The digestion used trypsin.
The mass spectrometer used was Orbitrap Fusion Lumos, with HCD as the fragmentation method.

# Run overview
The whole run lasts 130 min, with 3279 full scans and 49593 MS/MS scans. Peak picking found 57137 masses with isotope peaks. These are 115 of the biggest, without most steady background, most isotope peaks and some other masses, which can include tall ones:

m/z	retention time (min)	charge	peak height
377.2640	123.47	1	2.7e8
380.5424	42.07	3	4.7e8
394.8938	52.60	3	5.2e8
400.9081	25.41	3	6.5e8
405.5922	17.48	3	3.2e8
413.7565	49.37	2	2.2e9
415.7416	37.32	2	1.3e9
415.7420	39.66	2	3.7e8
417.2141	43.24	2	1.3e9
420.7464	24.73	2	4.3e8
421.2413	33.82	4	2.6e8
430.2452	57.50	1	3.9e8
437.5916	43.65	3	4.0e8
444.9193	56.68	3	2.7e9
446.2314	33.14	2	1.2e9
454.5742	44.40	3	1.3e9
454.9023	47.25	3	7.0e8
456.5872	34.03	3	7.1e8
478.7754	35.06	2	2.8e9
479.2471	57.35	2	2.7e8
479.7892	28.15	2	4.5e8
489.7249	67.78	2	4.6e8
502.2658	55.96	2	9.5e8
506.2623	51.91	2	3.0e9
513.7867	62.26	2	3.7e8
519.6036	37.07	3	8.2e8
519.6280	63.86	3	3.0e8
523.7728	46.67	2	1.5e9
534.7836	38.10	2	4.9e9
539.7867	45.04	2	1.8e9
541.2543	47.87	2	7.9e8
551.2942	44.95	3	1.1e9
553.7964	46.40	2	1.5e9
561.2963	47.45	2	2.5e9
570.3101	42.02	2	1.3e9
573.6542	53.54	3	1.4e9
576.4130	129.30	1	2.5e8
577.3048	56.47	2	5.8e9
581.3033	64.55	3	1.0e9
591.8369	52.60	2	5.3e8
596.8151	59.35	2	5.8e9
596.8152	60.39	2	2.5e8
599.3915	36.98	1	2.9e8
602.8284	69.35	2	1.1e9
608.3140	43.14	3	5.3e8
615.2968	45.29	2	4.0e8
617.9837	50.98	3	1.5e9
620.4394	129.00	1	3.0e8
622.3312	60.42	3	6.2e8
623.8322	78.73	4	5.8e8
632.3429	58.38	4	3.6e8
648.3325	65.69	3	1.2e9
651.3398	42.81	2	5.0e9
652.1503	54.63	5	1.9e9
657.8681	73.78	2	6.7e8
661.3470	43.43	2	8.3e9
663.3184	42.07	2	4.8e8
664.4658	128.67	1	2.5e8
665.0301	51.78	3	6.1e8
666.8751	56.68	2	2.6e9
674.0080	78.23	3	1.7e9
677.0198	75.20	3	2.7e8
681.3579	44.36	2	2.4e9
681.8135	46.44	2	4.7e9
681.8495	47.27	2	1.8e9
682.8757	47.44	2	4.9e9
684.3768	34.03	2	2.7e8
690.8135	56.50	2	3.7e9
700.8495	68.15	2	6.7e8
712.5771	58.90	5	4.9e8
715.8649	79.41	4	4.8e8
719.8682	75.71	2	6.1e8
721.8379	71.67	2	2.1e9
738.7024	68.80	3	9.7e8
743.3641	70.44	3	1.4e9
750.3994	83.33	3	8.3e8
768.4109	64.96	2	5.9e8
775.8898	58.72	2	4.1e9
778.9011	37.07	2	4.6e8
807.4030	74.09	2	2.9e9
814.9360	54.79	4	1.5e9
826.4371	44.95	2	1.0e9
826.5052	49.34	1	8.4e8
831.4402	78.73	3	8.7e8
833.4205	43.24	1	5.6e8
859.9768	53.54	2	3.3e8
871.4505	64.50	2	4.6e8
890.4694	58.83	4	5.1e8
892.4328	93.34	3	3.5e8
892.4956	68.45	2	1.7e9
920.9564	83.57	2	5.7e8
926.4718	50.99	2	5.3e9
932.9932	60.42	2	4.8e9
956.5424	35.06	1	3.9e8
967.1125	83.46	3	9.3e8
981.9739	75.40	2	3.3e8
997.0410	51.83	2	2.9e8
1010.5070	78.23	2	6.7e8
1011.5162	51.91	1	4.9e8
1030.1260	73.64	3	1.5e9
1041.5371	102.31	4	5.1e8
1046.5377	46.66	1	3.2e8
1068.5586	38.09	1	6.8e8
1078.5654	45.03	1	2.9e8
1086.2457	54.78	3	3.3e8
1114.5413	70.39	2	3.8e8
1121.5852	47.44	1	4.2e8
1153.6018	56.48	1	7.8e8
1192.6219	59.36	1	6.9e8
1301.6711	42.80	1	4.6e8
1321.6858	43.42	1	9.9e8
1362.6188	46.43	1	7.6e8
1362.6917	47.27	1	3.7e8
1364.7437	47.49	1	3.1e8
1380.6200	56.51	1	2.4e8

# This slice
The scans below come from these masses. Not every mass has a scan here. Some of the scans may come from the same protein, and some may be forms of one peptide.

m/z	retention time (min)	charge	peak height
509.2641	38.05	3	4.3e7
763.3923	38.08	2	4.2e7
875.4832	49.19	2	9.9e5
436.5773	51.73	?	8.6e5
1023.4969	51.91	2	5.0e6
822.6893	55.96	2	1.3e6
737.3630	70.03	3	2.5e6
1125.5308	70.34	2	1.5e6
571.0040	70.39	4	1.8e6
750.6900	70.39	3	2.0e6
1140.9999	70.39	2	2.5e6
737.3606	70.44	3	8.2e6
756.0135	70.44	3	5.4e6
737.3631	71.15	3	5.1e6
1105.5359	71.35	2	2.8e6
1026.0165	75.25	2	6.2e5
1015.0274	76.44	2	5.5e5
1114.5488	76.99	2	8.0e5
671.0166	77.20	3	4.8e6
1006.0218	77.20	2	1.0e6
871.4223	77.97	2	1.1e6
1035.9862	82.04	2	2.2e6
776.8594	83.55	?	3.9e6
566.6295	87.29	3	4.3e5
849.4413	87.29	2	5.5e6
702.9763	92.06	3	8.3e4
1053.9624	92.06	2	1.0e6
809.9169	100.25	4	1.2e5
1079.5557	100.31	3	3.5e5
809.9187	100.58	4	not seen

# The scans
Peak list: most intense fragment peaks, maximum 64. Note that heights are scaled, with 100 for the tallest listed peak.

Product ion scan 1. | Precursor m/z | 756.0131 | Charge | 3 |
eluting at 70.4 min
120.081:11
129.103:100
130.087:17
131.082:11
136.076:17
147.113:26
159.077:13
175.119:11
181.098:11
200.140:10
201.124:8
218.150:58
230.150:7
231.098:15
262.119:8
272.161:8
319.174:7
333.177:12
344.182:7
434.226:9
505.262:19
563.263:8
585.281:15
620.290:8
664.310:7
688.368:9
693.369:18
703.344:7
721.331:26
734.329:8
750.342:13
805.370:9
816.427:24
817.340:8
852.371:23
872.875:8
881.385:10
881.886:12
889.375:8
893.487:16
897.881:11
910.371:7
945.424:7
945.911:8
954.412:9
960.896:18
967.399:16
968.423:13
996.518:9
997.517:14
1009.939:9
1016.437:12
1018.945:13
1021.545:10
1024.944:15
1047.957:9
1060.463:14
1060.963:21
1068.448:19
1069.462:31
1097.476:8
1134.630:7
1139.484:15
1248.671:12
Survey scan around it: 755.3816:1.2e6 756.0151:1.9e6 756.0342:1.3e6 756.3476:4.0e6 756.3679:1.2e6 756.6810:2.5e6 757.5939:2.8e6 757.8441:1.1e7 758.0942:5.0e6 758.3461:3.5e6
Rank 1: KTEIFNIGLDEYANDATDAK plus a calcium ion in place of two protons (+37.947 Da), site not determined
Reliability: 0.90
Labelled peaks: y1-H2O = 129.103; y2 = 218.150; y19^2+ = 1069.462; y1 = 147.113; y19-NH3^2+ = 1060.963; y5 = 505.262; Imm-Y = 136.076; y1-NH3 = 130.087; TE internal = 231.098; b10^2+ = 585.281; b18^2+ = 1024.944; b19^2+ = 1060.463; p-NH3^3+ = 750.342; y18^2+ = 1018.945; b18-NH3^2+ = 1016.437; b15^2+ M+1 = 881.886; y3 = 333.177; Imm-F = 120.081; y16^2+ = 897.881; b15^2+ = 881.385; y2-H2O = 200.140; y8 = 805.370; y18-H2O^2+ = 1009.939; y4 = 434.226; y10 = 1097.476; y2-NH3 = 201.124; y16-NH3^2+ = 889.375; y17-NH3^2+ = 945.911; y6 = 620.290; y7 = 734.329; FN internal = 262.119; b15-NH3^2+ = 872.875; TEI internal = 344.182; y17-H2O^2+ = 945.424; b2 = 230.150

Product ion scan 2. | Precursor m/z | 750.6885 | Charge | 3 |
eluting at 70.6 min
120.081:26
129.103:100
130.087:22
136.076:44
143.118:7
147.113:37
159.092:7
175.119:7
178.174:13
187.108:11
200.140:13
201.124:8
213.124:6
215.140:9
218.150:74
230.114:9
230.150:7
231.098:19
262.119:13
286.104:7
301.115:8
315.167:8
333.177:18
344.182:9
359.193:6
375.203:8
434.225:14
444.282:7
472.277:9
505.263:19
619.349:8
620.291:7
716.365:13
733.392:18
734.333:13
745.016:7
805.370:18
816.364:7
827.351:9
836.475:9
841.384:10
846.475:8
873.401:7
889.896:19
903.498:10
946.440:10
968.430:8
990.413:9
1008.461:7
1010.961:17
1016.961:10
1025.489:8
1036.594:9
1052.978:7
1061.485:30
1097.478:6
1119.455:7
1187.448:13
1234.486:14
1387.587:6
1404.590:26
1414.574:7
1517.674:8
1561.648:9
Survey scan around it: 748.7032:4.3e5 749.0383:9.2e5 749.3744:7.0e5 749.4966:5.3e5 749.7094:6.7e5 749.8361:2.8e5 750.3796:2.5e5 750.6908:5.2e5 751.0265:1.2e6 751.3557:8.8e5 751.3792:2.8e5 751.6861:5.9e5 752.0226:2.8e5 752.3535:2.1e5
Compared with scan 1, this peptide measures about 15.97 Da lighter. Shared peaks include scan 1's y1, y2, y3, y4, y5, y6, y7 and y8. Shifted by that mass, divided by the ion's charge: scan 1's b15^2+ to 873.401, b18^2+ to 1016.961, y16^2+ to 889.896, y18^2+ to 1010.961, y19^2+ to 1061.485.
Rank 1: KTEIFNIGLDEYANDATDAK plus a sodium ion in place of a proton (+21.982 Da), site not determined
Reliability: 0.90
Labelled peaks: y1-H2O = 129.103; y2 = 218.150; Imm-Y = 136.076; y1 = 147.113; y19^2+ = 1061.485; y13 = 1404.590; Imm-F = 120.081; y1-NH3 = 130.087; y5 = 505.263; y16^2+ = 889.896; TE internal = 231.098; y3 = 333.177; y8 = 805.370; b6 = 733.392; y18^2+ = 1010.961; y11 = 1234.486; y4 = 434.225; y7 = 734.333; FN internal = 262.119; b6-NH3 = 716.365; y2-H2O = 200.140; y17^2+ = 946.440; b18^2+ = 1016.961; b8 = 903.498; TEI internal = 344.182; b4 = 472.277; y9 = 968.430; IFN internal = 375.203; y2-NH3 = 201.124; y3-H2O = 315.167; AND internal = 301.115; b7 = 846.475; b5 = 619.349; y14 = 1517.674; y10 = 1119.455; b2 = 230.150; p-NH3^3+ = 745.016; b15^2+ = 873.401; a4 = 444.282; y6 = 620.291; y15^2+ = 816.364; y19-NH3^2+ = 1052.978; b2-NH3 = 213.124; b3 = 359.193

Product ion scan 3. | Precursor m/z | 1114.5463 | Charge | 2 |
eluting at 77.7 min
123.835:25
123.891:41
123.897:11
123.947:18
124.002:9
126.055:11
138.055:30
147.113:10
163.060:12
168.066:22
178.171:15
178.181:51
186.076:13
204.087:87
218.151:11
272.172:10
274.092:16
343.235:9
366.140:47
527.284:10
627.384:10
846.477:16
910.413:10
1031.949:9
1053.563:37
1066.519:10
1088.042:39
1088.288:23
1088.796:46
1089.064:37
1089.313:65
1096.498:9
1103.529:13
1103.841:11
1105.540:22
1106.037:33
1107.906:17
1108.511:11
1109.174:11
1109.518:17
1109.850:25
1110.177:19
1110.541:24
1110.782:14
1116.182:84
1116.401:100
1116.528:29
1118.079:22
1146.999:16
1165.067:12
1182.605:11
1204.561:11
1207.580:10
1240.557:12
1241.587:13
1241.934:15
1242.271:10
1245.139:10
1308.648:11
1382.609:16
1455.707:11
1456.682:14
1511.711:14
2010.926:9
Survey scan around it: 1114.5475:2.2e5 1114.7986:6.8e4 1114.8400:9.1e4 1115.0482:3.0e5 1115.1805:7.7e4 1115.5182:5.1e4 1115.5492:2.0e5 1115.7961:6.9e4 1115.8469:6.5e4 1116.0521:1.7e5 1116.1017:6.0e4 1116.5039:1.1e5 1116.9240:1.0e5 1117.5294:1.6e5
Against scan 2, this peptide measures about 21.97 Da lighter. The peaks in common include scan 2's b7, y1 and y2. Moved by the same mass: scan 2's y13 to 1382.609.
Rank 1: KTEIFNIGLDEYANDATDAK
Reliability: 0.60
Labelled peaks: p-NH3^2+ = 1106.037; p-H2O^2+ = 1105.540; b7 = 846.477; y13 = 1382.609; y2 = 218.151; y1 = 147.113; b18 = 2010.926

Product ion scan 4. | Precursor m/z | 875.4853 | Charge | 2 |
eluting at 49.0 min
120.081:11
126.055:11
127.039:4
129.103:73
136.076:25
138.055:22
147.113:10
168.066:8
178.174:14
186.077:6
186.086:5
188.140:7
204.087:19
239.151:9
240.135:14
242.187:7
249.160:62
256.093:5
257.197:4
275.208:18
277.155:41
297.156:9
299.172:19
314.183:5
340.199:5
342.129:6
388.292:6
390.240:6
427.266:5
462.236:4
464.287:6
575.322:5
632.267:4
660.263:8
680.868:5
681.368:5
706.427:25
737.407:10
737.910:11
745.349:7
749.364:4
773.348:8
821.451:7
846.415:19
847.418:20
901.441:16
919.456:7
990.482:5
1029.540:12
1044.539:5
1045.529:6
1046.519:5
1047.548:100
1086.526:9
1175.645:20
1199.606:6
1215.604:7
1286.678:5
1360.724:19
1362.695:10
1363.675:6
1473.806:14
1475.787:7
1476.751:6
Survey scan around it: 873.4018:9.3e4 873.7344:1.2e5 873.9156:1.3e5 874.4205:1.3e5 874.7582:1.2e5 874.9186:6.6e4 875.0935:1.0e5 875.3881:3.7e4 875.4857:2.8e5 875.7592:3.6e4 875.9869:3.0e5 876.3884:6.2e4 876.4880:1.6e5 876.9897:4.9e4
Rank 1: YILGQKPEDGGGFLKK
Reliability: 0.99
Labelled peaks: y10 = 1047.548; y1-H2O = 129.103; a2 = 249.160; b2 = 277.155; y7 = 706.427; Imm-Y = 136.076; y11 = 1175.645; y13 = 1360.724; LGQ internal = 299.172; y2 = 275.208; y14 = 1473.806; y10-H2O = 1029.540; Imm-F = 120.081; y14^2+ M+1 = 737.910; y14^2+ = 737.407; y1 = 147.113; y8 = 821.451; b12 = 1215.604; LK internal = 242.187; b3 = 390.240; PED internal = 342.129; y3 = 388.292; b9 = 1044.539; GQ internal = 186.086; b5 = 575.322; y12-NH3 = 1286.678; y13^2+ M+1 = 681.368; GQK internal = 314.183; y13^2+ = 680.868; LGQK internal = 427.266; y2-H2O = 257.197

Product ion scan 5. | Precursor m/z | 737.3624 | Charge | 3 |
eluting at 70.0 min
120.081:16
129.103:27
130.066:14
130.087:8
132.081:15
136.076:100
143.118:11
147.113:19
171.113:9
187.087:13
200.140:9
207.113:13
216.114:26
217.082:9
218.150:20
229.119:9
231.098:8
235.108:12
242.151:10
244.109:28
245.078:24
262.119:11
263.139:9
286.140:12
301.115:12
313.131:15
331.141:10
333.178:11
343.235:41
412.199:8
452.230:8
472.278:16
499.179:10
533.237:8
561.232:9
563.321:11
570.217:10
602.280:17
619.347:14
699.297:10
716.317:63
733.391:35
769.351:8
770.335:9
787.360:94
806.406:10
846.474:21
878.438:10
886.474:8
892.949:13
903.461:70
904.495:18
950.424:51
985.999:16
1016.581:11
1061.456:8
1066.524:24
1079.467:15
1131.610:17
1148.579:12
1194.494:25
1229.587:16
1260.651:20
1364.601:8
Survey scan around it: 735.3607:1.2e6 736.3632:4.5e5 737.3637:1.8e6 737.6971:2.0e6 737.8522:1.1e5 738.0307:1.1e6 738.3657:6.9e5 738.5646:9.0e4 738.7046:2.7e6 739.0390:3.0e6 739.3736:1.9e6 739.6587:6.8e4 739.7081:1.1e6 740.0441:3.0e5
Relative to scan 2, the neutral mass is about 39.98 Da lighter. Shared peaks include scan 2's b4, b5, b6, b7, y1, y2 and y3. Moved by the same mass: scan 2's y10 to 1079.467, y11 to 1194.494, y13 to 1364.601.
Rank 1: KTEIFNIGLDEYAND[-18.0106]ATDAK
Reliability: 0.65
Alternative assignments: KTEIFNIGLDEYANDAT[-18.0106]DAK - 0.20
Localization is not certain.
Labelled peaks (first sequence): Imm-Y = 136.076; y8 = 787.360; y7 = 716.317; y9 = 950.424; b6 = 733.391; y1-H2O = 129.103; y11 = 1194.494; DE internal = 245.078; b7 = 846.474; y2 = 218.150; b11 = 1260.651; y1 = 147.113; y6 = 602.280; b10 = 1131.610; b4 = 472.278; Imm-F = 120.081; y10 = 1079.467; b5 = 619.347; YA-CO internal = 207.113; YA internal = 235.108; GLD internal = 286.140; b9 = 1016.581; FN internal = 262.119; y3 = 333.178; IG-CO internal = 143.118; y7-NH3 = 699.297; y8-NH3 = 770.335; LD internal = 229.119; TD internal = 217.082; IG internal = 171.113; y2-H2O = 200.140; b8-NH3 = 886.474; y1-NH3 = 130.087; y13 = 1364.601; TE internal = 231.098; y10-H2O = 1061.456; y8-H2O = 769.351

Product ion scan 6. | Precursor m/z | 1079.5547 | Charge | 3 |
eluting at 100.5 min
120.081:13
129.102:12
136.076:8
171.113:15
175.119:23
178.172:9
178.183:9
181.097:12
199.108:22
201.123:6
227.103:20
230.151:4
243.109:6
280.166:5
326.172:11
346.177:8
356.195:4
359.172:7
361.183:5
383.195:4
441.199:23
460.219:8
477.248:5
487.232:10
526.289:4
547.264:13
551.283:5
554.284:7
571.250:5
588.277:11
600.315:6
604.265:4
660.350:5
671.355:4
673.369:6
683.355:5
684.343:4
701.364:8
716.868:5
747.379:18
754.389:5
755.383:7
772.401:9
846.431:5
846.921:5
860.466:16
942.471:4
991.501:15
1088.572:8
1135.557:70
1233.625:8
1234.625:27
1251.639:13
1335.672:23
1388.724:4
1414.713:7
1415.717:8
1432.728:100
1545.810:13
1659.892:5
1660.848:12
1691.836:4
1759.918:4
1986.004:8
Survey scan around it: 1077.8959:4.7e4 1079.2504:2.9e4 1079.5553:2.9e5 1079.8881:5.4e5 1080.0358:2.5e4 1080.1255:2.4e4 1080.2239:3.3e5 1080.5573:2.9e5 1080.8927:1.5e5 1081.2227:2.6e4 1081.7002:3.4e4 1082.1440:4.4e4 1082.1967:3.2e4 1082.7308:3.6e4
Rank 1: TPFNQLASTKYPEVDLPTVGSMLSIWADR
Reliability: 0.99
Labelled peaks: y13 = 1432.728; y10 = 1135.557; y11 = 1234.625; y12 = 1335.672; PEVD internal = 441.199; y1 = 175.119; b2 = 199.108; PE internal = 227.103; y6 = 747.379; y7 = 860.466; a2 = 171.113; y8 = 991.501; b11 = 1251.639; Imm-F = 120.081; y4 = 547.264; y14 = 1545.810; y3^2+ = 181.097; y15 = 1660.848; PEV internal = 326.172; b5 = 588.277; PFNQ internal = 487.232; b7 = 772.401; b10 = 1088.572; y13-NH3 = 1415.717; b6 = 701.364; y18 = 1986.004; b4 = 460.219; Imm-Y = 136.076; b3 = 346.177; b11-H2O = 1233.625; y13-H2O = 1414.713; PFN internal = 359.172; PEVDL internal = 554.284; b7-NH3 = 755.383; a6 = 673.369; TV internal = 201.123; NQ internal = 243.109; PFNQL internal = 600.315; b7-H2O = 754.389; y5 = 660.350; y13^2+ = 716.868; y3 = 361.183; b5-NH3 = 571.250; b6-H2O = 683.355; b9-H2O = 942.471; PFNQLA internal = 671.355; b15 = 1691.836; NQL internal = 356.195; b6-NH3 = 684.343; y16 = 1759.918; TK internal = 230.151

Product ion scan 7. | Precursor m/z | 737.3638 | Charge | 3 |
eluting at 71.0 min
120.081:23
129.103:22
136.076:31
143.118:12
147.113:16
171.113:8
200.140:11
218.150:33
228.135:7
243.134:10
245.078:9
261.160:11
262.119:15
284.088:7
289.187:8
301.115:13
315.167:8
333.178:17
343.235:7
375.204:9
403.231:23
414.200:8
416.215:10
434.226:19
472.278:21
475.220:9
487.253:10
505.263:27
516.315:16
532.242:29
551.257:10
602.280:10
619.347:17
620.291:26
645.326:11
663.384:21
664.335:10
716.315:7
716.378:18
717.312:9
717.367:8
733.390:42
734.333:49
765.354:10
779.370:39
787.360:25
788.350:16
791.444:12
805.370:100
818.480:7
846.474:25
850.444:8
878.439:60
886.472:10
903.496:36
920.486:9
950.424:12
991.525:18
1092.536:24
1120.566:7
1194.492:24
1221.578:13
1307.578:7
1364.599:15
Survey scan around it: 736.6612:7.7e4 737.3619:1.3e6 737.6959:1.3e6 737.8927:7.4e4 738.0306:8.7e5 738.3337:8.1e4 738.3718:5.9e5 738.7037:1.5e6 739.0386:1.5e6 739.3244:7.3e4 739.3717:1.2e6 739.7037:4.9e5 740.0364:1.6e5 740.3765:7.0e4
Against scan 2, the neutral mass is about 39.97 Da lighter. The peaks in common include that scan's y1, y2, y3, y4, y5, y6, y7 and y8. Shifted by that mass: that scan's y11 to 1194.492, y13 to 1364.599.
Rank 1: KTEIFNIGLD[-18.0106]EYANDATDAK
Reliability: 0.65
Alternative assignments: KTEIFNIGLDE[-18.0106]YANDATDAK - 0.15
Localization is not certain.
Labelled peaks (first sequence): y8 = 805.370; y7 = 734.333; b6 = 733.390; b8 = 903.496; y2 = 218.150; Imm-Y = 136.076; y5 = 505.263; y6 = 620.291; y8-H2O = 787.360; b7 = 846.474; y11 = 1194.492; Imm-F = 120.081; y1-H2O = 129.103; b4 = 472.278; y4 = 434.226; b5 = 619.347; y3 = 333.178; y1 = 147.113; y8-NH3 = 788.350; y13 = 1364.599; FN internal = 262.119; AND internal = 301.115; IG-CO internal = 143.118; y9-H2O = 950.424; IF internal = 261.160; y2-H2O = 200.140; b8-NH3 = 886.472; y5-H2O = 487.253; y4-H2O = 416.215; EI internal = 243.134; y6-H2O = 602.280; y7-NH3 = 717.312; IFN internal = 375.204; y3-H2O = 315.167; IG internal = 171.113; y12 = 1307.578; NI internal = 228.135; a7 = 818.480

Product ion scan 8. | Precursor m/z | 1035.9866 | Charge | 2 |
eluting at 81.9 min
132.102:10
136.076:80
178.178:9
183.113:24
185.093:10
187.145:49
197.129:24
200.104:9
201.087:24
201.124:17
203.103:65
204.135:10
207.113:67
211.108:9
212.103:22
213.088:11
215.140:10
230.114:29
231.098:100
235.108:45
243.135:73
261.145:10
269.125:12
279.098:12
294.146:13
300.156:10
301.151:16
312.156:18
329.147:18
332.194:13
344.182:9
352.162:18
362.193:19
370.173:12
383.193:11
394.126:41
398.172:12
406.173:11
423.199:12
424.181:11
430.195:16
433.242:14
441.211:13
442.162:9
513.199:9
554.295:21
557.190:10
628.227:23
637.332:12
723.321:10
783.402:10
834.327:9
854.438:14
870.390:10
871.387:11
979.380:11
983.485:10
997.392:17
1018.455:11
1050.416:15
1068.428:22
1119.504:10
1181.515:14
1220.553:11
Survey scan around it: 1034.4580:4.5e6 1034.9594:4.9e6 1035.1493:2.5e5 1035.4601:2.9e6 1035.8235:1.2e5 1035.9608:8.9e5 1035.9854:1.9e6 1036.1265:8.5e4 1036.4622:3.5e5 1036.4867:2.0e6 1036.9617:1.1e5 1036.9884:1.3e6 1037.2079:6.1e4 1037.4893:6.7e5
Rank 1: AYYDDPNGTALTQAEVTEL
Reliability: 0.99
Labelled peaks: Imm-Y = 136.076; y2-H2O = 243.135; a2 = 207.113; b2 = 235.108; YDD internal = 394.126; GTA internal = 230.114; b5 = 628.227; b10 = 1068.428; GTA-H2O internal = 212.103; PNGTAL internal = 554.295; y3 = 362.193; QAE internal = 329.147; b9 = 997.392; TQAE internal = 430.195; TQA internal = 301.151; b10-H2O = 1050.416; b11 = 1181.515; PNGTA internal = 441.211; a3 = 370.173; PNG internal = 269.125; b3 = 398.172; b9-H2O = 979.380; YYDD internal = 557.190; y2 = 261.145; y1 = 132.102; AEV internal = 300.156; YYD internal = 442.162; b4 = 513.199; y3-H2O = 344.182

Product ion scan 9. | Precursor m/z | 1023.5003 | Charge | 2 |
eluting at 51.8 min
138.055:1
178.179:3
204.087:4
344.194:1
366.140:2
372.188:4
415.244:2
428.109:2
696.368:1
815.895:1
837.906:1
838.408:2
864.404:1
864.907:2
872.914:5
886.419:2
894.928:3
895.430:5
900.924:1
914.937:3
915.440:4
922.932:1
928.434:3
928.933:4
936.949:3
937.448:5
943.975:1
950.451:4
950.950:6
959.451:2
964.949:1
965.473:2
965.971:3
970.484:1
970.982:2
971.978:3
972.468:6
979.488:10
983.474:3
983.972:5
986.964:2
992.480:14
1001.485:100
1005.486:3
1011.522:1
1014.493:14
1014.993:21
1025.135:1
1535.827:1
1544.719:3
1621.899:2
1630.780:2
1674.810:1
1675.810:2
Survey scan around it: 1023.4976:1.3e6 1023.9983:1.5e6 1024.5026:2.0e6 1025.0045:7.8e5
Rank 1: KENPNLPAGQENIITAGVK + an iron(III) ion in place of three protons (+52.911 Da) (site open)
Reliability: 0.40
Labelled peaks: p-NH3^2+ = 1014.993; p-H2O^2+ = 1014.493; b18^2+ M+1 = 950.950; y17^2+ M+1 = 895.430; b3 = 372.188; b18^2+ = 950.451; y17^2+ = 894.928; y17-NH3^2+ = 886.419; y16 M+1 = 1675.810; y16^2+ M+1 = 838.408; y18^2+ = 959.451; b6 = 696.368; y16 = 1674.810; a3 = 344.194; y16^2+ = 837.906

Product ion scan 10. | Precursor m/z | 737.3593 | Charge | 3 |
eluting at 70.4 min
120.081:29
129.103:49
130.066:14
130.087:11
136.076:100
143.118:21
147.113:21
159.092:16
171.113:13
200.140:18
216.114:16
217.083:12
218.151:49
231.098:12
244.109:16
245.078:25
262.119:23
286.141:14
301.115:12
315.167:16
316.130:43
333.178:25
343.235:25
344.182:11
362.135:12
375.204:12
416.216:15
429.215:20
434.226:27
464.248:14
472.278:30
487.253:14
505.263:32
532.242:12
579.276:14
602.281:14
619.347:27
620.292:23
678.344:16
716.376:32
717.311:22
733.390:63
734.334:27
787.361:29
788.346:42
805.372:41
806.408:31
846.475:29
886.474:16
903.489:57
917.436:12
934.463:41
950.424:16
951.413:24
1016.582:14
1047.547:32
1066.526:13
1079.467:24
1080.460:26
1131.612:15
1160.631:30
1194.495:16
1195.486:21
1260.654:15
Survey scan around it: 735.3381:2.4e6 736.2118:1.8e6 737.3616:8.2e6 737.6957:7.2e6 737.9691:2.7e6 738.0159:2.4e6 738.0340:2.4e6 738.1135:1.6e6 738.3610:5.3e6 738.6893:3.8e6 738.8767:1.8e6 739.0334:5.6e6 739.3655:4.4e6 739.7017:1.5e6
Rank 1: unassigned

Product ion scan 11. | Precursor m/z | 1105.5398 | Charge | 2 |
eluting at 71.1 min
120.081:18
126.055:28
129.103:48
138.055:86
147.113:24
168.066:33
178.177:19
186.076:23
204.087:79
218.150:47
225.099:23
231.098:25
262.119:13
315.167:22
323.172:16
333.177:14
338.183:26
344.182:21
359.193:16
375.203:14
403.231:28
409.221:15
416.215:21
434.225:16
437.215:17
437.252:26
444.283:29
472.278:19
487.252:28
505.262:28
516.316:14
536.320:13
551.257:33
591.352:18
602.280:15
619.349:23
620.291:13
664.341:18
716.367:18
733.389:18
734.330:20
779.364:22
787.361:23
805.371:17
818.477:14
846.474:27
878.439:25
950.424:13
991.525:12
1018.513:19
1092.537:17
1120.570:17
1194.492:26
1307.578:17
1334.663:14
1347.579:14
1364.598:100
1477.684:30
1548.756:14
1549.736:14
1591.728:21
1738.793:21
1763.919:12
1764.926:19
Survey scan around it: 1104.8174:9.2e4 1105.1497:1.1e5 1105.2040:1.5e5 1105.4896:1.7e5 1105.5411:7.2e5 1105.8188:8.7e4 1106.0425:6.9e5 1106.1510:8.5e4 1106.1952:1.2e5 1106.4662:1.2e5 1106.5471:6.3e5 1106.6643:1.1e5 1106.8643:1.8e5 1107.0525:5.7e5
Rank 1: none found

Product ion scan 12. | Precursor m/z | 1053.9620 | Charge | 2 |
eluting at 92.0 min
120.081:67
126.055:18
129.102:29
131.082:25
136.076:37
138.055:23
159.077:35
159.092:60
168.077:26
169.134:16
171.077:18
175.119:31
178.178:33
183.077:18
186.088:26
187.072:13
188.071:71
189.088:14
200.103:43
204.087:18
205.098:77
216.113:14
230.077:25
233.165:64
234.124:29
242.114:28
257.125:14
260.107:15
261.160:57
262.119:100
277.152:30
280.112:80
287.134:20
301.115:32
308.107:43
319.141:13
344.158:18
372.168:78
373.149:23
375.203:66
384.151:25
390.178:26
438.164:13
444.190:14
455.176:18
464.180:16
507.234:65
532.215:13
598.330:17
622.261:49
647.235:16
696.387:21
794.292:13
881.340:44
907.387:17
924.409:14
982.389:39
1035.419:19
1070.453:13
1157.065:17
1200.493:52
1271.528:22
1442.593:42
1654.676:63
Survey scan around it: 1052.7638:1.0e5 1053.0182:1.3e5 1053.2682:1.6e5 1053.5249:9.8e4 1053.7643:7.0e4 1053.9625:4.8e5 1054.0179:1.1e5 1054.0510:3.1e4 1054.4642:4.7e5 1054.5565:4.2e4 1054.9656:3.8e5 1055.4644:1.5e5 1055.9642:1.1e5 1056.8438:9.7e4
Rank 1: IFNFGTDEYANDATSAQGW
Reliability: 0.90
Labelled peaks: y2 = 262.119; y3-H2O = 372.168; y1 = 205.098; Imm-F = 120.081; b3 = 375.203; a2 = 233.165; Imm-W = 159.092; b2 = 261.160; Imm-Y = 136.076; AND internal = 301.115; y3 = 390.178; y3-NH3 = 373.149; SAQ internal = 287.134; SAQG internal = 344.158; b8-NH3 = 907.387; YAND internal = 464.180; AQG internal = 257.125; y4-NH3 = 444.190; b8 = 924.409; b9-NH3 = 1070.453; NFG internal = 319.141

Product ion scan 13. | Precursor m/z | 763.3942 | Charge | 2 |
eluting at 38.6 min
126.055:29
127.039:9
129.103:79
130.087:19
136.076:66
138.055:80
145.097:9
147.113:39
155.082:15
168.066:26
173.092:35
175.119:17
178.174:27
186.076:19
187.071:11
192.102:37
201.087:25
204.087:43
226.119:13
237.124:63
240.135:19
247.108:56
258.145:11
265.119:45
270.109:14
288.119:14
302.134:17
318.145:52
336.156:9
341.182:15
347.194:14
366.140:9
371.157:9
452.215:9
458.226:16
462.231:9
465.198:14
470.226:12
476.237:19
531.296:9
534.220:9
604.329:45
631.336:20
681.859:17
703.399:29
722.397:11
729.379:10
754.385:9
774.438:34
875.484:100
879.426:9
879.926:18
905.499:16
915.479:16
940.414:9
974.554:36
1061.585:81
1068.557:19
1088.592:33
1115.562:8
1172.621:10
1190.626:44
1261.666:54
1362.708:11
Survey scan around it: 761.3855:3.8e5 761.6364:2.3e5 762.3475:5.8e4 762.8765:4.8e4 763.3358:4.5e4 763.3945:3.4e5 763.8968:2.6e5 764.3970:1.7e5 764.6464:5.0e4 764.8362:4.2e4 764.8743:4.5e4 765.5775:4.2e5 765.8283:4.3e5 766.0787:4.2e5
Rank 1: YTAESVTAVKEAEK
Reliability: 0.99
Labelled peaks: y8 = 875.484; y10 = 1061.585; y1-H2O = 129.103; Imm-Y = 136.076; a2 = 237.124; b2-H2O = 247.108; y12 = 1261.666; b3-H2O = 318.145; b2 = 265.119; y5 = 604.329; y11 = 1190.626; y1 = 147.113; y9 = 974.554; TA internal = 173.092; y7 = 774.438; y6 = 703.399; AE internal = 201.087; y12^2+ = 631.336; y4 = 476.237; y1-NH3 = 130.087; TAE internal = 302.134; y13^2+ = 681.859; y4-H2O = 458.226; TA-H2O internal = 155.082; b4 = 465.198; AES-H2O internal = 270.109; y3 = 347.194; AES internal = 288.119; y2-H2O = 258.145; y13 = 1362.708; y11-H2O = 1172.621; p-H2O^2+ = 754.385; b3 = 336.156; TA-CO internal = 145.097; y10^2+ = 531.296; b5-H2O = 534.220

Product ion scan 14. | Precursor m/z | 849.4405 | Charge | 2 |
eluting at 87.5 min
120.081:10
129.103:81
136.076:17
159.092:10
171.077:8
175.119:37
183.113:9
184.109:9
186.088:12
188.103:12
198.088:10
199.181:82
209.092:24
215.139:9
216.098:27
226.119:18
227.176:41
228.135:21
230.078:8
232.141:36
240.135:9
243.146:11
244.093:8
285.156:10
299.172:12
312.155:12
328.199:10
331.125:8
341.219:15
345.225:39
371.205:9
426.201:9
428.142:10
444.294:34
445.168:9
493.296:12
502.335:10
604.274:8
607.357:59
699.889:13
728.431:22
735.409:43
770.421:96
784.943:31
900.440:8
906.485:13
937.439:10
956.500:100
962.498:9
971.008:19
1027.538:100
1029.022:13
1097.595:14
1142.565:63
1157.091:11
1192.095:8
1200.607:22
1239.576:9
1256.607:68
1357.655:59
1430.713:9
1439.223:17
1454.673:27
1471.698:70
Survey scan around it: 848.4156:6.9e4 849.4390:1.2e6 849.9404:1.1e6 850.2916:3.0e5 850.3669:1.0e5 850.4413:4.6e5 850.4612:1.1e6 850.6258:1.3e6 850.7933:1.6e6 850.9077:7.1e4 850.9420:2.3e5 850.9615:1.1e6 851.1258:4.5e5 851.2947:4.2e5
Rank 1: ILNTNDAWYYVLGR
Reliability: 0.99
Labelled peaks: y8 = 1027.538; y7 = 956.500; y6 = 770.421; a2 = 199.181; y12 = 1471.698; y10 = 1256.607; y9 = 1142.565; y5 = 607.357; y11 = 1357.655; b2 = 227.176; y3 = 345.225; y1 = 175.119; y2 = 232.141; y4 = 444.294; y12-NH3 = 1454.673; NT internal = 216.098; LN internal = 228.135; Imm-Y = 136.076; b3 = 341.219; NT-CO internal = 188.103; y3-NH3 = 328.199; NT-H2O internal = 198.088; Imm-W = 159.092; YYV internal = 426.201; NTND internal = 445.168; y10-NH3 = 1239.576; ND internal = 230.078; TND internal = 331.125

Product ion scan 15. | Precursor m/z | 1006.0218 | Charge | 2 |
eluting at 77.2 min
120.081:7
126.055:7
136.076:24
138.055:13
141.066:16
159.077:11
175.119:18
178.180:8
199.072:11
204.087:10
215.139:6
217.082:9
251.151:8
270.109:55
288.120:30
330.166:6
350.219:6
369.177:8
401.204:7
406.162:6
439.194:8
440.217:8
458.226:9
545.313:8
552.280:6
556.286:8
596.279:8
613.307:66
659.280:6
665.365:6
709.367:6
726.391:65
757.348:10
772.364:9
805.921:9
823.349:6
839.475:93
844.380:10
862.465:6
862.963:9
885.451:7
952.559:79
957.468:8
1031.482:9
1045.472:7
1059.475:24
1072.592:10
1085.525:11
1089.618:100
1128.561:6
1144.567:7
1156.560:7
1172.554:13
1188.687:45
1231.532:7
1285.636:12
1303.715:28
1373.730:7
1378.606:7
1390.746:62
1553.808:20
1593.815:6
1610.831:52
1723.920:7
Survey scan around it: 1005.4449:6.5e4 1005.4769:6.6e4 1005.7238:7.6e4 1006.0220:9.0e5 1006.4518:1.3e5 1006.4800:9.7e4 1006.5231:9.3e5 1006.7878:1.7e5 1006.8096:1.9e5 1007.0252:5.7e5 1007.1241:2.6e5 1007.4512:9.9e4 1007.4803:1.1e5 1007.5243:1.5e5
Rank 1: ASELGYSDVHLLLGND[-18.0106]GLR
Reliability: 0.85
Labelled peaks: y10 = 1089.618; y8 = 839.475; y9 = 952.559; y6 = 613.307; y7 = 726.391; y13 = 1390.746; b3-H2O = 270.109; y15 = 1610.831; y11 = 1188.687; b3 = 288.120; y12 = 1303.715; Imm-Y = 136.076; b10 = 1059.475; y14 = 1553.808; y1 = 175.119; b2-H2O = 141.066; b11 = 1172.554; b12 = 1285.636; b2 = 159.077; SE-H2O internal = 199.072; y10-NH3 = 1072.592; y16^2+ M+1 = 862.963; b5 = 458.226; a10 = 1031.482; SE internal = 217.082; y15^2+ = 805.921; y6-NH3 = 596.279; SDVH internal = 439.194; b5-H2O = 440.217; y5 = 556.286; HL internal = 251.151; y10^2+ = 545.313; y13-NH3 = 1373.730; a11 = 1144.567; y16 = 1723.920; b4 = 401.204; b8 = 823.349; y15-NH3 = 1593.815; SEL internal = 330.166; y16^2+ = 862.465; y7-NH3 = 709.367; VHL internal = 350.219

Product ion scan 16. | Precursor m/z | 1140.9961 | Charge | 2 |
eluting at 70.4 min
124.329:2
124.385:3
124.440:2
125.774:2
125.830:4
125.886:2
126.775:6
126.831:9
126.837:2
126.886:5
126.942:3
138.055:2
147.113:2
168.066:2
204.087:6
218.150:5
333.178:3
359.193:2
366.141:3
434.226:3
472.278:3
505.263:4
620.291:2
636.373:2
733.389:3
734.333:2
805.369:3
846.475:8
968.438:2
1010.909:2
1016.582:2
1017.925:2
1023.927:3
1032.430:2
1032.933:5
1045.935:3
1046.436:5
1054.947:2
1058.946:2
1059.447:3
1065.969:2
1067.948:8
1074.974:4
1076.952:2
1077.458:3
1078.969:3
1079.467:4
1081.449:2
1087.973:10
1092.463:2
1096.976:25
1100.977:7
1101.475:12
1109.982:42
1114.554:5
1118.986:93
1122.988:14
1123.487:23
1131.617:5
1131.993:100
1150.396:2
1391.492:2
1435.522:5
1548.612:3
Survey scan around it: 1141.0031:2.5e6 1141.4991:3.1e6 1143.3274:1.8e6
Against scan 1, this peptide measures about 14.96 Da heavier. Shared peaks include that scan's y1, y2, y3, y4, y5, y6, y7 and y8. Shifted by that mass, divided by the ion's charge: that scan's b18^2+ to 1032.430, b19^2+ to 1067.948, y19^2+ to 1076.952.
Rank 1: KTEIFNIGLDEYANDATDAK + an iron(III) ion in place of three protons (+52.911 Da) (site open)
Reliability: 0.90
Labelled peaks: p-H2O^2+ = 1131.993; b19^2+ = 1067.948; b7 = 846.475; y2 = 218.150; y13 = 1435.522; b18^2+ M+1 = 1032.933; b10 = 1131.617; y5 = 505.263; b19-H2O^2+ M+1 = 1059.447; y14 = 1548.612; b6 = 733.389; y19^2+ M+1 = 1077.458; y3 = 333.178; y8 = 805.369; y4 = 434.226; b4 = 472.278; b18^2+ = 1032.430; b9 = 1016.582; b3 = 359.193; y1 = 147.113; b19-H2O^2+ = 1058.946; y6 = 620.291; y9 = 968.438; y10 = 1150.396; y19^2+ = 1076.952; y7 = 734.333

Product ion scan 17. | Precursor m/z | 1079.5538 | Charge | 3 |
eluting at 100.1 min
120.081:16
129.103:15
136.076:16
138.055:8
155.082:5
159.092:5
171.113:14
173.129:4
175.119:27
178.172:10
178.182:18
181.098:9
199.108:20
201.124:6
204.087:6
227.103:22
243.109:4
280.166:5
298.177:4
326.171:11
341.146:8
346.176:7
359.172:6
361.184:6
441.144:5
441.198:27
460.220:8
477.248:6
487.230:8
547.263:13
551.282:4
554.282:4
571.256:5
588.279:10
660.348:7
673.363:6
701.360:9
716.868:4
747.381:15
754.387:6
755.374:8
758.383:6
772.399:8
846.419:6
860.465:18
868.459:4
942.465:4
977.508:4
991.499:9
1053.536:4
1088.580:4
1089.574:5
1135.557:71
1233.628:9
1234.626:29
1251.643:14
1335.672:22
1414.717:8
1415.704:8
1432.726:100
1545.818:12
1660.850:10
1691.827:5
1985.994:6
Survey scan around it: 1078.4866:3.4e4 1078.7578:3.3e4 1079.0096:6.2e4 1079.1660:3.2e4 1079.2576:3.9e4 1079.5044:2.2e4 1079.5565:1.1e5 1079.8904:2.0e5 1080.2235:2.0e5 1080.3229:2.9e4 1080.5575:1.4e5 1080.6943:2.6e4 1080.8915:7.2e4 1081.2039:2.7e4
Same precursor as scan 6 and at about the same time. Recurring here: that scan's y10, y11, y12, y13, y13^2+, y14, y15 and y18.
Rank 1: TPFNQLASTKYPEVDLPTVGSMLSIWADR
Reliability: 0.99
Labelled peaks: y13 = 1432.726; y10 = 1135.557; y11 = 1234.626; y1 = 175.119; PEVD internal = 441.198; PE internal = 227.103; y12 = 1335.672; b2 = 199.108; y7 = 860.465; Imm-Y = 136.076; Imm-F = 120.081; y6 = 747.381; a2 = 171.113; b11 = 1251.643; y4 = 547.263; y14 = 1545.818; PEV internal = 326.171; y15 = 1660.850; b5 = 588.279; y8 = 991.499; y3^2+ = 181.098; b6 = 701.360; b11-H2O = 1233.628; b7-NH3 = 755.374; y13-NH3 = 1415.704; y13-H2O = 1414.717; PFNQ internal = 487.230; b7 = 772.399; b4 = 460.220; y5 = 660.348; b3 = 346.176; PFN internal = 359.172; y18 = 1985.994; TV internal = 201.124; b15^2+ = 846.419; a6 = 673.363; b7-H2O = 754.387; y3 = 361.184; b10 M+1 = 1089.574; PTV-H2O internal = 280.166; b15 = 1691.827; b5-NH3 = 571.256; Imm-W = 159.092; b9-H2O = 942.465; y13^2+ = 716.868; PTV internal = 298.177; TV-CO internal = 173.129; NQ internal = 243.109; PEVDL internal = 554.282; b10 = 1088.580

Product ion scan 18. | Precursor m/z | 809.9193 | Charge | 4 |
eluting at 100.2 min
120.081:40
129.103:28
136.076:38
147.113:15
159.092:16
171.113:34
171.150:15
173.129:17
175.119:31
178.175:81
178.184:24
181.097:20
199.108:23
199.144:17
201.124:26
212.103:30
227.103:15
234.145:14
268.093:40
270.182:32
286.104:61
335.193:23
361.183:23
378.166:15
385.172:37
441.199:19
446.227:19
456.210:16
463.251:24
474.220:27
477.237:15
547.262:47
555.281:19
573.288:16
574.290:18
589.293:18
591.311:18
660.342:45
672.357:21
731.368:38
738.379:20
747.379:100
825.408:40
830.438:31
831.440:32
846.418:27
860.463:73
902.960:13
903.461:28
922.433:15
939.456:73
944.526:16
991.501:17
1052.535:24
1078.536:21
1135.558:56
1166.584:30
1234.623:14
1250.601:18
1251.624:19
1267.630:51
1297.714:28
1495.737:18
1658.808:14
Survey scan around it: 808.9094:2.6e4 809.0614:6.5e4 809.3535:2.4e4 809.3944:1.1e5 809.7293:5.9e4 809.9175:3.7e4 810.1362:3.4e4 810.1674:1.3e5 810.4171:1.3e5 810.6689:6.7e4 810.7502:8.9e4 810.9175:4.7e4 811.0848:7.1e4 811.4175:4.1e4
The same neutral mass as scan 6, in a different charge state and at about the same time. Shared peaks include that scan's y3^2+, y4, y5, y6, y7, y8, y10 and y11.
Rank 1: TPFNQLASTKYPEVDLPTVGSMLSIWADR
Reliability: 0.99
Labelled peaks: y6 = 747.379; y7 = 860.463; y10 = 1135.558; y4 = 547.262; y5 = 660.342; Imm-F = 120.081; Imm-Y = 136.076; a2 = 171.113; y1 = 175.119; b15^2+ = 846.418; b2 = 199.108; y3 = 361.183; y9 = 1078.536; y3^2+ = 181.097; PEVD internal = 441.199; y8 = 991.501; Imm-W = 159.092; y11 = 1234.623; b16^2+ = 902.960

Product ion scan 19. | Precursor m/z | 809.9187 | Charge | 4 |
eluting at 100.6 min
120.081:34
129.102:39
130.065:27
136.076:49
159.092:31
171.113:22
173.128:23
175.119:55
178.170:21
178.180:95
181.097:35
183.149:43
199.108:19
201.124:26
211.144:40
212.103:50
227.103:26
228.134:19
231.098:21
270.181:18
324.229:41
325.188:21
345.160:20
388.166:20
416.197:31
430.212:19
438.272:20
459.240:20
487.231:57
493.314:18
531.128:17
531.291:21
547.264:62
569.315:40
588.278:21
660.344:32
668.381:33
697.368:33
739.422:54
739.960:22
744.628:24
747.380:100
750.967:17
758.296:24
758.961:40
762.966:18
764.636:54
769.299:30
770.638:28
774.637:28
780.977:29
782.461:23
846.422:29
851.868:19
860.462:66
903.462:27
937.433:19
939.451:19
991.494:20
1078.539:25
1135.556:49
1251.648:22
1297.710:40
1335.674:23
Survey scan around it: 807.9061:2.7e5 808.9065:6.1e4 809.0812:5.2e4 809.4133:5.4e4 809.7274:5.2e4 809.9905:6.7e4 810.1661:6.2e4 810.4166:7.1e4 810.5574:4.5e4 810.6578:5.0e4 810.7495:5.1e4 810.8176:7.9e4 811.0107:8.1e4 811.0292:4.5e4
Same precursor as scan 18 and at about the same time. The peaks in common include that scan's y3^2+, y4, y5, y6, y7, y8, y9 and y10.
Rank 1: TPFNQLASTKYPEVDLPTVGSMLSIWADR
Reliability: 0.99
Labelled peaks: y6 = 747.380; y7 = 860.462; y4 = 547.264; PFNQ internal = 487.231; y1 = 175.119; y10 = 1135.556; Imm-Y = 136.076; y3^2+ = 181.097; Imm-F = 120.081; y5 = 660.344; Imm-W = 159.092; b15^2+ = 846.422; y9 = 1078.539; y12 = 1335.674; a2 = 171.113; b11 = 1251.648; b5 = 588.278; y8 = 991.494; b2 = 199.108

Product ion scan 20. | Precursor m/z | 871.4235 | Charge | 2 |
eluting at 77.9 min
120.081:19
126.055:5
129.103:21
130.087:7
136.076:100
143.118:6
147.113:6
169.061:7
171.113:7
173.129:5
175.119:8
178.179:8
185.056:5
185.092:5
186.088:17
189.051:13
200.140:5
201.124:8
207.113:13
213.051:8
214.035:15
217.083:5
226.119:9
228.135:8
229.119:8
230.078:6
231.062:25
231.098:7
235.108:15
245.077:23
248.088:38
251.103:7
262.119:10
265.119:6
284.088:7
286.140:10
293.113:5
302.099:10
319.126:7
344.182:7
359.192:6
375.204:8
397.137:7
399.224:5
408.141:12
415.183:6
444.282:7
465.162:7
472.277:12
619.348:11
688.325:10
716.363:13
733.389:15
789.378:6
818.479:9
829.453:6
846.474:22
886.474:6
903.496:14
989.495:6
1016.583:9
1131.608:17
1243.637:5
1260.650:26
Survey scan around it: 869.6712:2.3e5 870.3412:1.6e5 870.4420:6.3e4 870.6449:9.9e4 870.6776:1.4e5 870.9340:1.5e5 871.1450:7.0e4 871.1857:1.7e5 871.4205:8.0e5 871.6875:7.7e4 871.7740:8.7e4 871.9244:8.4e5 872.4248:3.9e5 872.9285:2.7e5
Compared with scan 2, this peptide measures about 508.21 Da lighter. Shared peaks include that scan's b3, b4, b5, b6, b7 and b8.
Rank 1: KTEIFNIGLDEYAND
Reliability: 0.99
Labelled peaks: Imm-Y = 136.076; y2 = 248.088; b11 = 1260.650; y2-NH3 = 231.062; DE internal = 245.077; b7 = 846.474; Imm-F = 120.081; b10 = 1131.608; AN internal = 186.088; YA internal = 235.108; b6 = 733.389; b8 = 903.496; YA-CO internal = 207.113; b6-NH3 = 716.363; DEY internal = 408.141; b4 = 472.277; b5 = 619.348; y3-NH3 = 302.099; GLD internal = 286.140; FN internal = 262.119; b9 = 1016.583; a7 = 818.479; IFN internal = 375.204; LD internal = 229.119; LD-CO internal = 201.124; NI internal = 228.135; TE internal = 231.098; a4 = 444.282; y4-NH3 = 465.162; y3 = 319.126; IG internal = 171.113; TEI internal = 344.182; IG-CO internal = 143.118; GLDE internal = 415.183; b7-NH3 = 829.453; b8-NH3 = 886.474; b3 = 359.192; y2-H2O = 230.078; EY-CO internal = 265.119; IGLD internal = 399.224; DE-CO internal = 217.083; EY internal = 293.113; NI-CO internal = 200.140

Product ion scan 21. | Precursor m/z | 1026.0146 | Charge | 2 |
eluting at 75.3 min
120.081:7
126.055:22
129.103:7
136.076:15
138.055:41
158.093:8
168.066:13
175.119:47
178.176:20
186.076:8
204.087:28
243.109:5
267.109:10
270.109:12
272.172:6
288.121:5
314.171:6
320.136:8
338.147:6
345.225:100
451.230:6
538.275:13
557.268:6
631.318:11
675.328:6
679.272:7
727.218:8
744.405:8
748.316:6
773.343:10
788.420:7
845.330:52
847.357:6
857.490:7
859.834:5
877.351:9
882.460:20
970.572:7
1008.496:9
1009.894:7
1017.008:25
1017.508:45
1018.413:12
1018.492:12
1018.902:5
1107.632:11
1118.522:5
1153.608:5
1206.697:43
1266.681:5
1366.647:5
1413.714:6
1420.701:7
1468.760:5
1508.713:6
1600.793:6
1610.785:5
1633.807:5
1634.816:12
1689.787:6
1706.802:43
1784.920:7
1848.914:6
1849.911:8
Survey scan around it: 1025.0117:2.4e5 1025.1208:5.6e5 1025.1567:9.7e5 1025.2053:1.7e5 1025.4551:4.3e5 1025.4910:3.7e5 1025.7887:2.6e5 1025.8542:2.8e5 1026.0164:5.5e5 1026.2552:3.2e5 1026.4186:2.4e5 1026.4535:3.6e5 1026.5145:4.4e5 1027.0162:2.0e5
Relative to scan 15, the neutral mass is about 39.99 Da heavier. Recurring here: scan 15's b3 and y1. Shifted by that mass, divided by the ion's charge: scan 15's y16^2+ to 882.460.
Rank 1: ASELGYSDVHLLLGNDGLR, carrying a sodium ion in place of a proton (+21.982 Da) at an undetermined site
Reliability: 0.90
Labelled peaks: y3 = 345.225; b8 = 845.330; y1 = 175.119; p-NH3^2+ = 1017.508; y11 = 1206.697; b16 = 1706.802; p-H2O^2+ = 1017.008; y16^2+ = 882.460; Imm-Y = 136.076; b3-H2O = 270.109; y6 = 631.318; y10 = 1107.632; y7 = 744.405; y1-NH3 = 158.093; b13 = 1420.701; y9 = 970.572; y8 = 857.490; y13-NH3 = 1413.714; y5-NH3 = 557.268; b16-NH3 = 1689.787; b3 = 288.121; y15-NH3 = 1633.807

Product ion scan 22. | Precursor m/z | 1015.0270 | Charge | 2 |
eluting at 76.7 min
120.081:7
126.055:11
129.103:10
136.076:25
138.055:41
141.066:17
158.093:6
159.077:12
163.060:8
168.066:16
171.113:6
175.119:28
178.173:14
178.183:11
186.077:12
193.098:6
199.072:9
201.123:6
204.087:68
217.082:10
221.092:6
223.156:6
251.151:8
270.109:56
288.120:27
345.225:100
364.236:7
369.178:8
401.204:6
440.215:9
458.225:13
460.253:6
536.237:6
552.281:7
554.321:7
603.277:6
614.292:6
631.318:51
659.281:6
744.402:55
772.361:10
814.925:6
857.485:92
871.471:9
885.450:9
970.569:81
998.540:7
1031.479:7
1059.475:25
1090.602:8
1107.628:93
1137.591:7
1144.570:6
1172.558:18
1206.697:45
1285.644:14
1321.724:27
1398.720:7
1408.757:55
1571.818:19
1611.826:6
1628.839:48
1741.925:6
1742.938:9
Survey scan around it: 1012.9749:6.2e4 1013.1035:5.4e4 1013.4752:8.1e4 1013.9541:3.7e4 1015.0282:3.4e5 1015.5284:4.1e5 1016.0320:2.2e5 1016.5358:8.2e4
Relative to scan 15, the neutral mass is about 18.01 Da heavier. Recurring here: scan 15's b2, b3, b4, b5, b10, b11, b12 and y1. Shifted by that mass: scan 15's y6 to 631.318, y7 to 744.402, y8 to 857.485, y9 to 970.569, y10 to 1107.628.
Rank 1: ASELGYSDVHLLLGNDGLR
Reliability: 0.99
Labelled peaks: y3 = 345.225; y10 = 1107.628; y8 = 857.485; y9 = 970.569; b3-H2O = 270.109; y7 = 744.402; y13 = 1408.757; y6 = 631.318; y15 = 1628.839; y11 = 1206.697; y1 = 175.119; y12 = 1321.724; b3 = 288.120; b10 = 1059.475; Imm-Y = 136.076; y14 = 1571.818; b11 = 1172.558; b2-H2O = 141.066; b12 = 1285.644; b5 = 458.225; b2 = 159.077; SE internal = 217.082; y16 M+1 = 1742.938; SE-H2O internal = 199.072; y16^2+ = 871.471; b5-H2O = 440.215; HL internal = 251.151; y10-NH3 = 1090.602; HLL internal = 364.236; a10 = 1031.479; y10^2+ = 554.321; b13 = 1398.720; GY internal = 221.092; y6-NH3 = 614.292; y15-NH3 = 1611.826; GY-CO internal = 193.098; y15^2+ = 814.925; LG internal = 171.113; y1-NH3 = 158.093; HL-CO internal = 223.156; a11 = 1144.570; y4 = 460.253; b6-H2O = 603.277; y16 = 1741.925; b4 = 401.204

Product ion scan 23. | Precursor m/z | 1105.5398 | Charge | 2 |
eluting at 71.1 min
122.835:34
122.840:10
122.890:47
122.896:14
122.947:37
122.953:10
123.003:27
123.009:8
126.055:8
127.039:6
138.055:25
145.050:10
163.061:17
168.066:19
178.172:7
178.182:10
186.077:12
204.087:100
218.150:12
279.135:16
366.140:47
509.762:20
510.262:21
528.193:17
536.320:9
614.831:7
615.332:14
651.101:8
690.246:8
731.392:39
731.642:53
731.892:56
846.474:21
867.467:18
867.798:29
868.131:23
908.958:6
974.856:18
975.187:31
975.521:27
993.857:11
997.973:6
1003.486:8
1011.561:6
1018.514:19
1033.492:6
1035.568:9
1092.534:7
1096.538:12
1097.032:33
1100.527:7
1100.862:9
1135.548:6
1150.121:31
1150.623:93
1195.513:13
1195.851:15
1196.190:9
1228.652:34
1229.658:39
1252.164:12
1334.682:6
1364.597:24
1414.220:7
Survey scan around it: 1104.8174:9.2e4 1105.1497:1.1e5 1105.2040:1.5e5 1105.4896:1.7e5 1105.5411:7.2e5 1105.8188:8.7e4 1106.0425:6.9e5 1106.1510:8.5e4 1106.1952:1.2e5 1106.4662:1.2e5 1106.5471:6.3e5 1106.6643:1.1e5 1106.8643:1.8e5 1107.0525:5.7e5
Rank 1: no reliable match

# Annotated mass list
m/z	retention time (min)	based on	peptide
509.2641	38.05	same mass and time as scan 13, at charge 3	YTAESVTAVKEAEK
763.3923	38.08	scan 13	YTAESVTAVKEAEK
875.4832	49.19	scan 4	YILGQKPEDGGGFLKK
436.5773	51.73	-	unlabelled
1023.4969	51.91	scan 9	KENPNLPAGQENIITAGVK + an iron(III) ion in place of three protons (+52.911 Da) (site open) (only a guess)
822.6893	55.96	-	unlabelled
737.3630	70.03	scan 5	KTEIFNIGLDEYAND[-18.0106]ATDAK (site uncertain)
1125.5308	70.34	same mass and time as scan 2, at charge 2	KTEIFNIGLDEYANDATDAK, carrying a sodium ion in place of a proton (+21.982 Da) at an undetermined site
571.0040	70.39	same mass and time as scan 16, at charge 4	KTEIFNIGLDEYANDATDAK with an iron(III) ion in place of three protons (+52.911 Da) (unlocalised)
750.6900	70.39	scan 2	KTEIFNIGLDEYANDATDAK with a sodium ion in place of a proton (+21.982 Da); the site is not settled
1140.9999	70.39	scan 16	KTEIFNIGLDEYANDATDAK, carrying an iron(III) ion in place of three protons (+52.911 Da) at an undetermined site
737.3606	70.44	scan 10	unlabelled
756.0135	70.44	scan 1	KTEIFNIGLDEYANDATDAK plus a calcium ion in place of two protons (+37.947 Da), site not determined
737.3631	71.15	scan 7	KTEIFNIGLD[-18.0106]EYANDATDAK (uncertain)
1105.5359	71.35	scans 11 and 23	unlabelled
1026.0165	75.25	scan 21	ASELGYSDVHLLLGNDGLR and a sodium ion in place of a proton (+21.982 Da), position not fixed by the fragments
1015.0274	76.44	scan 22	ASELGYSDVHLLLGNDGLR
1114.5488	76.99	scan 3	KTEIFNIGLDEYANDATDAK (uncertain)
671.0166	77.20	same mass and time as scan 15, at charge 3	ASELGYSDVHLLLGND[-18.0106]GLR
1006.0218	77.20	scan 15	ASELGYSDVHLLLGND[-18.0106]GLR
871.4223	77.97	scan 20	KTEIFNIGLDEYAND
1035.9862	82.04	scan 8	AYYDDPNGTALTQAEVTEL
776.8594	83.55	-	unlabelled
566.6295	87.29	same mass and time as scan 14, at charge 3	ILNTNDAWYYVLGR
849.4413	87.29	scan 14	ILNTNDAWYYVLGR
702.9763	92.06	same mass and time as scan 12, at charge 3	IFNFGTDEYANDATSAQGW
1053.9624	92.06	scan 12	IFNFGTDEYANDATSAQGW
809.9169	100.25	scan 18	TPFNQLASTKYPEVDLPTVGSMLSIWADR
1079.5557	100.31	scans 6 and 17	TPFNQLASTKYPEVDLPTVGSMLSIWADR
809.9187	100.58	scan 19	TPFNQLASTKYPEVDLPTVGSMLSIWADR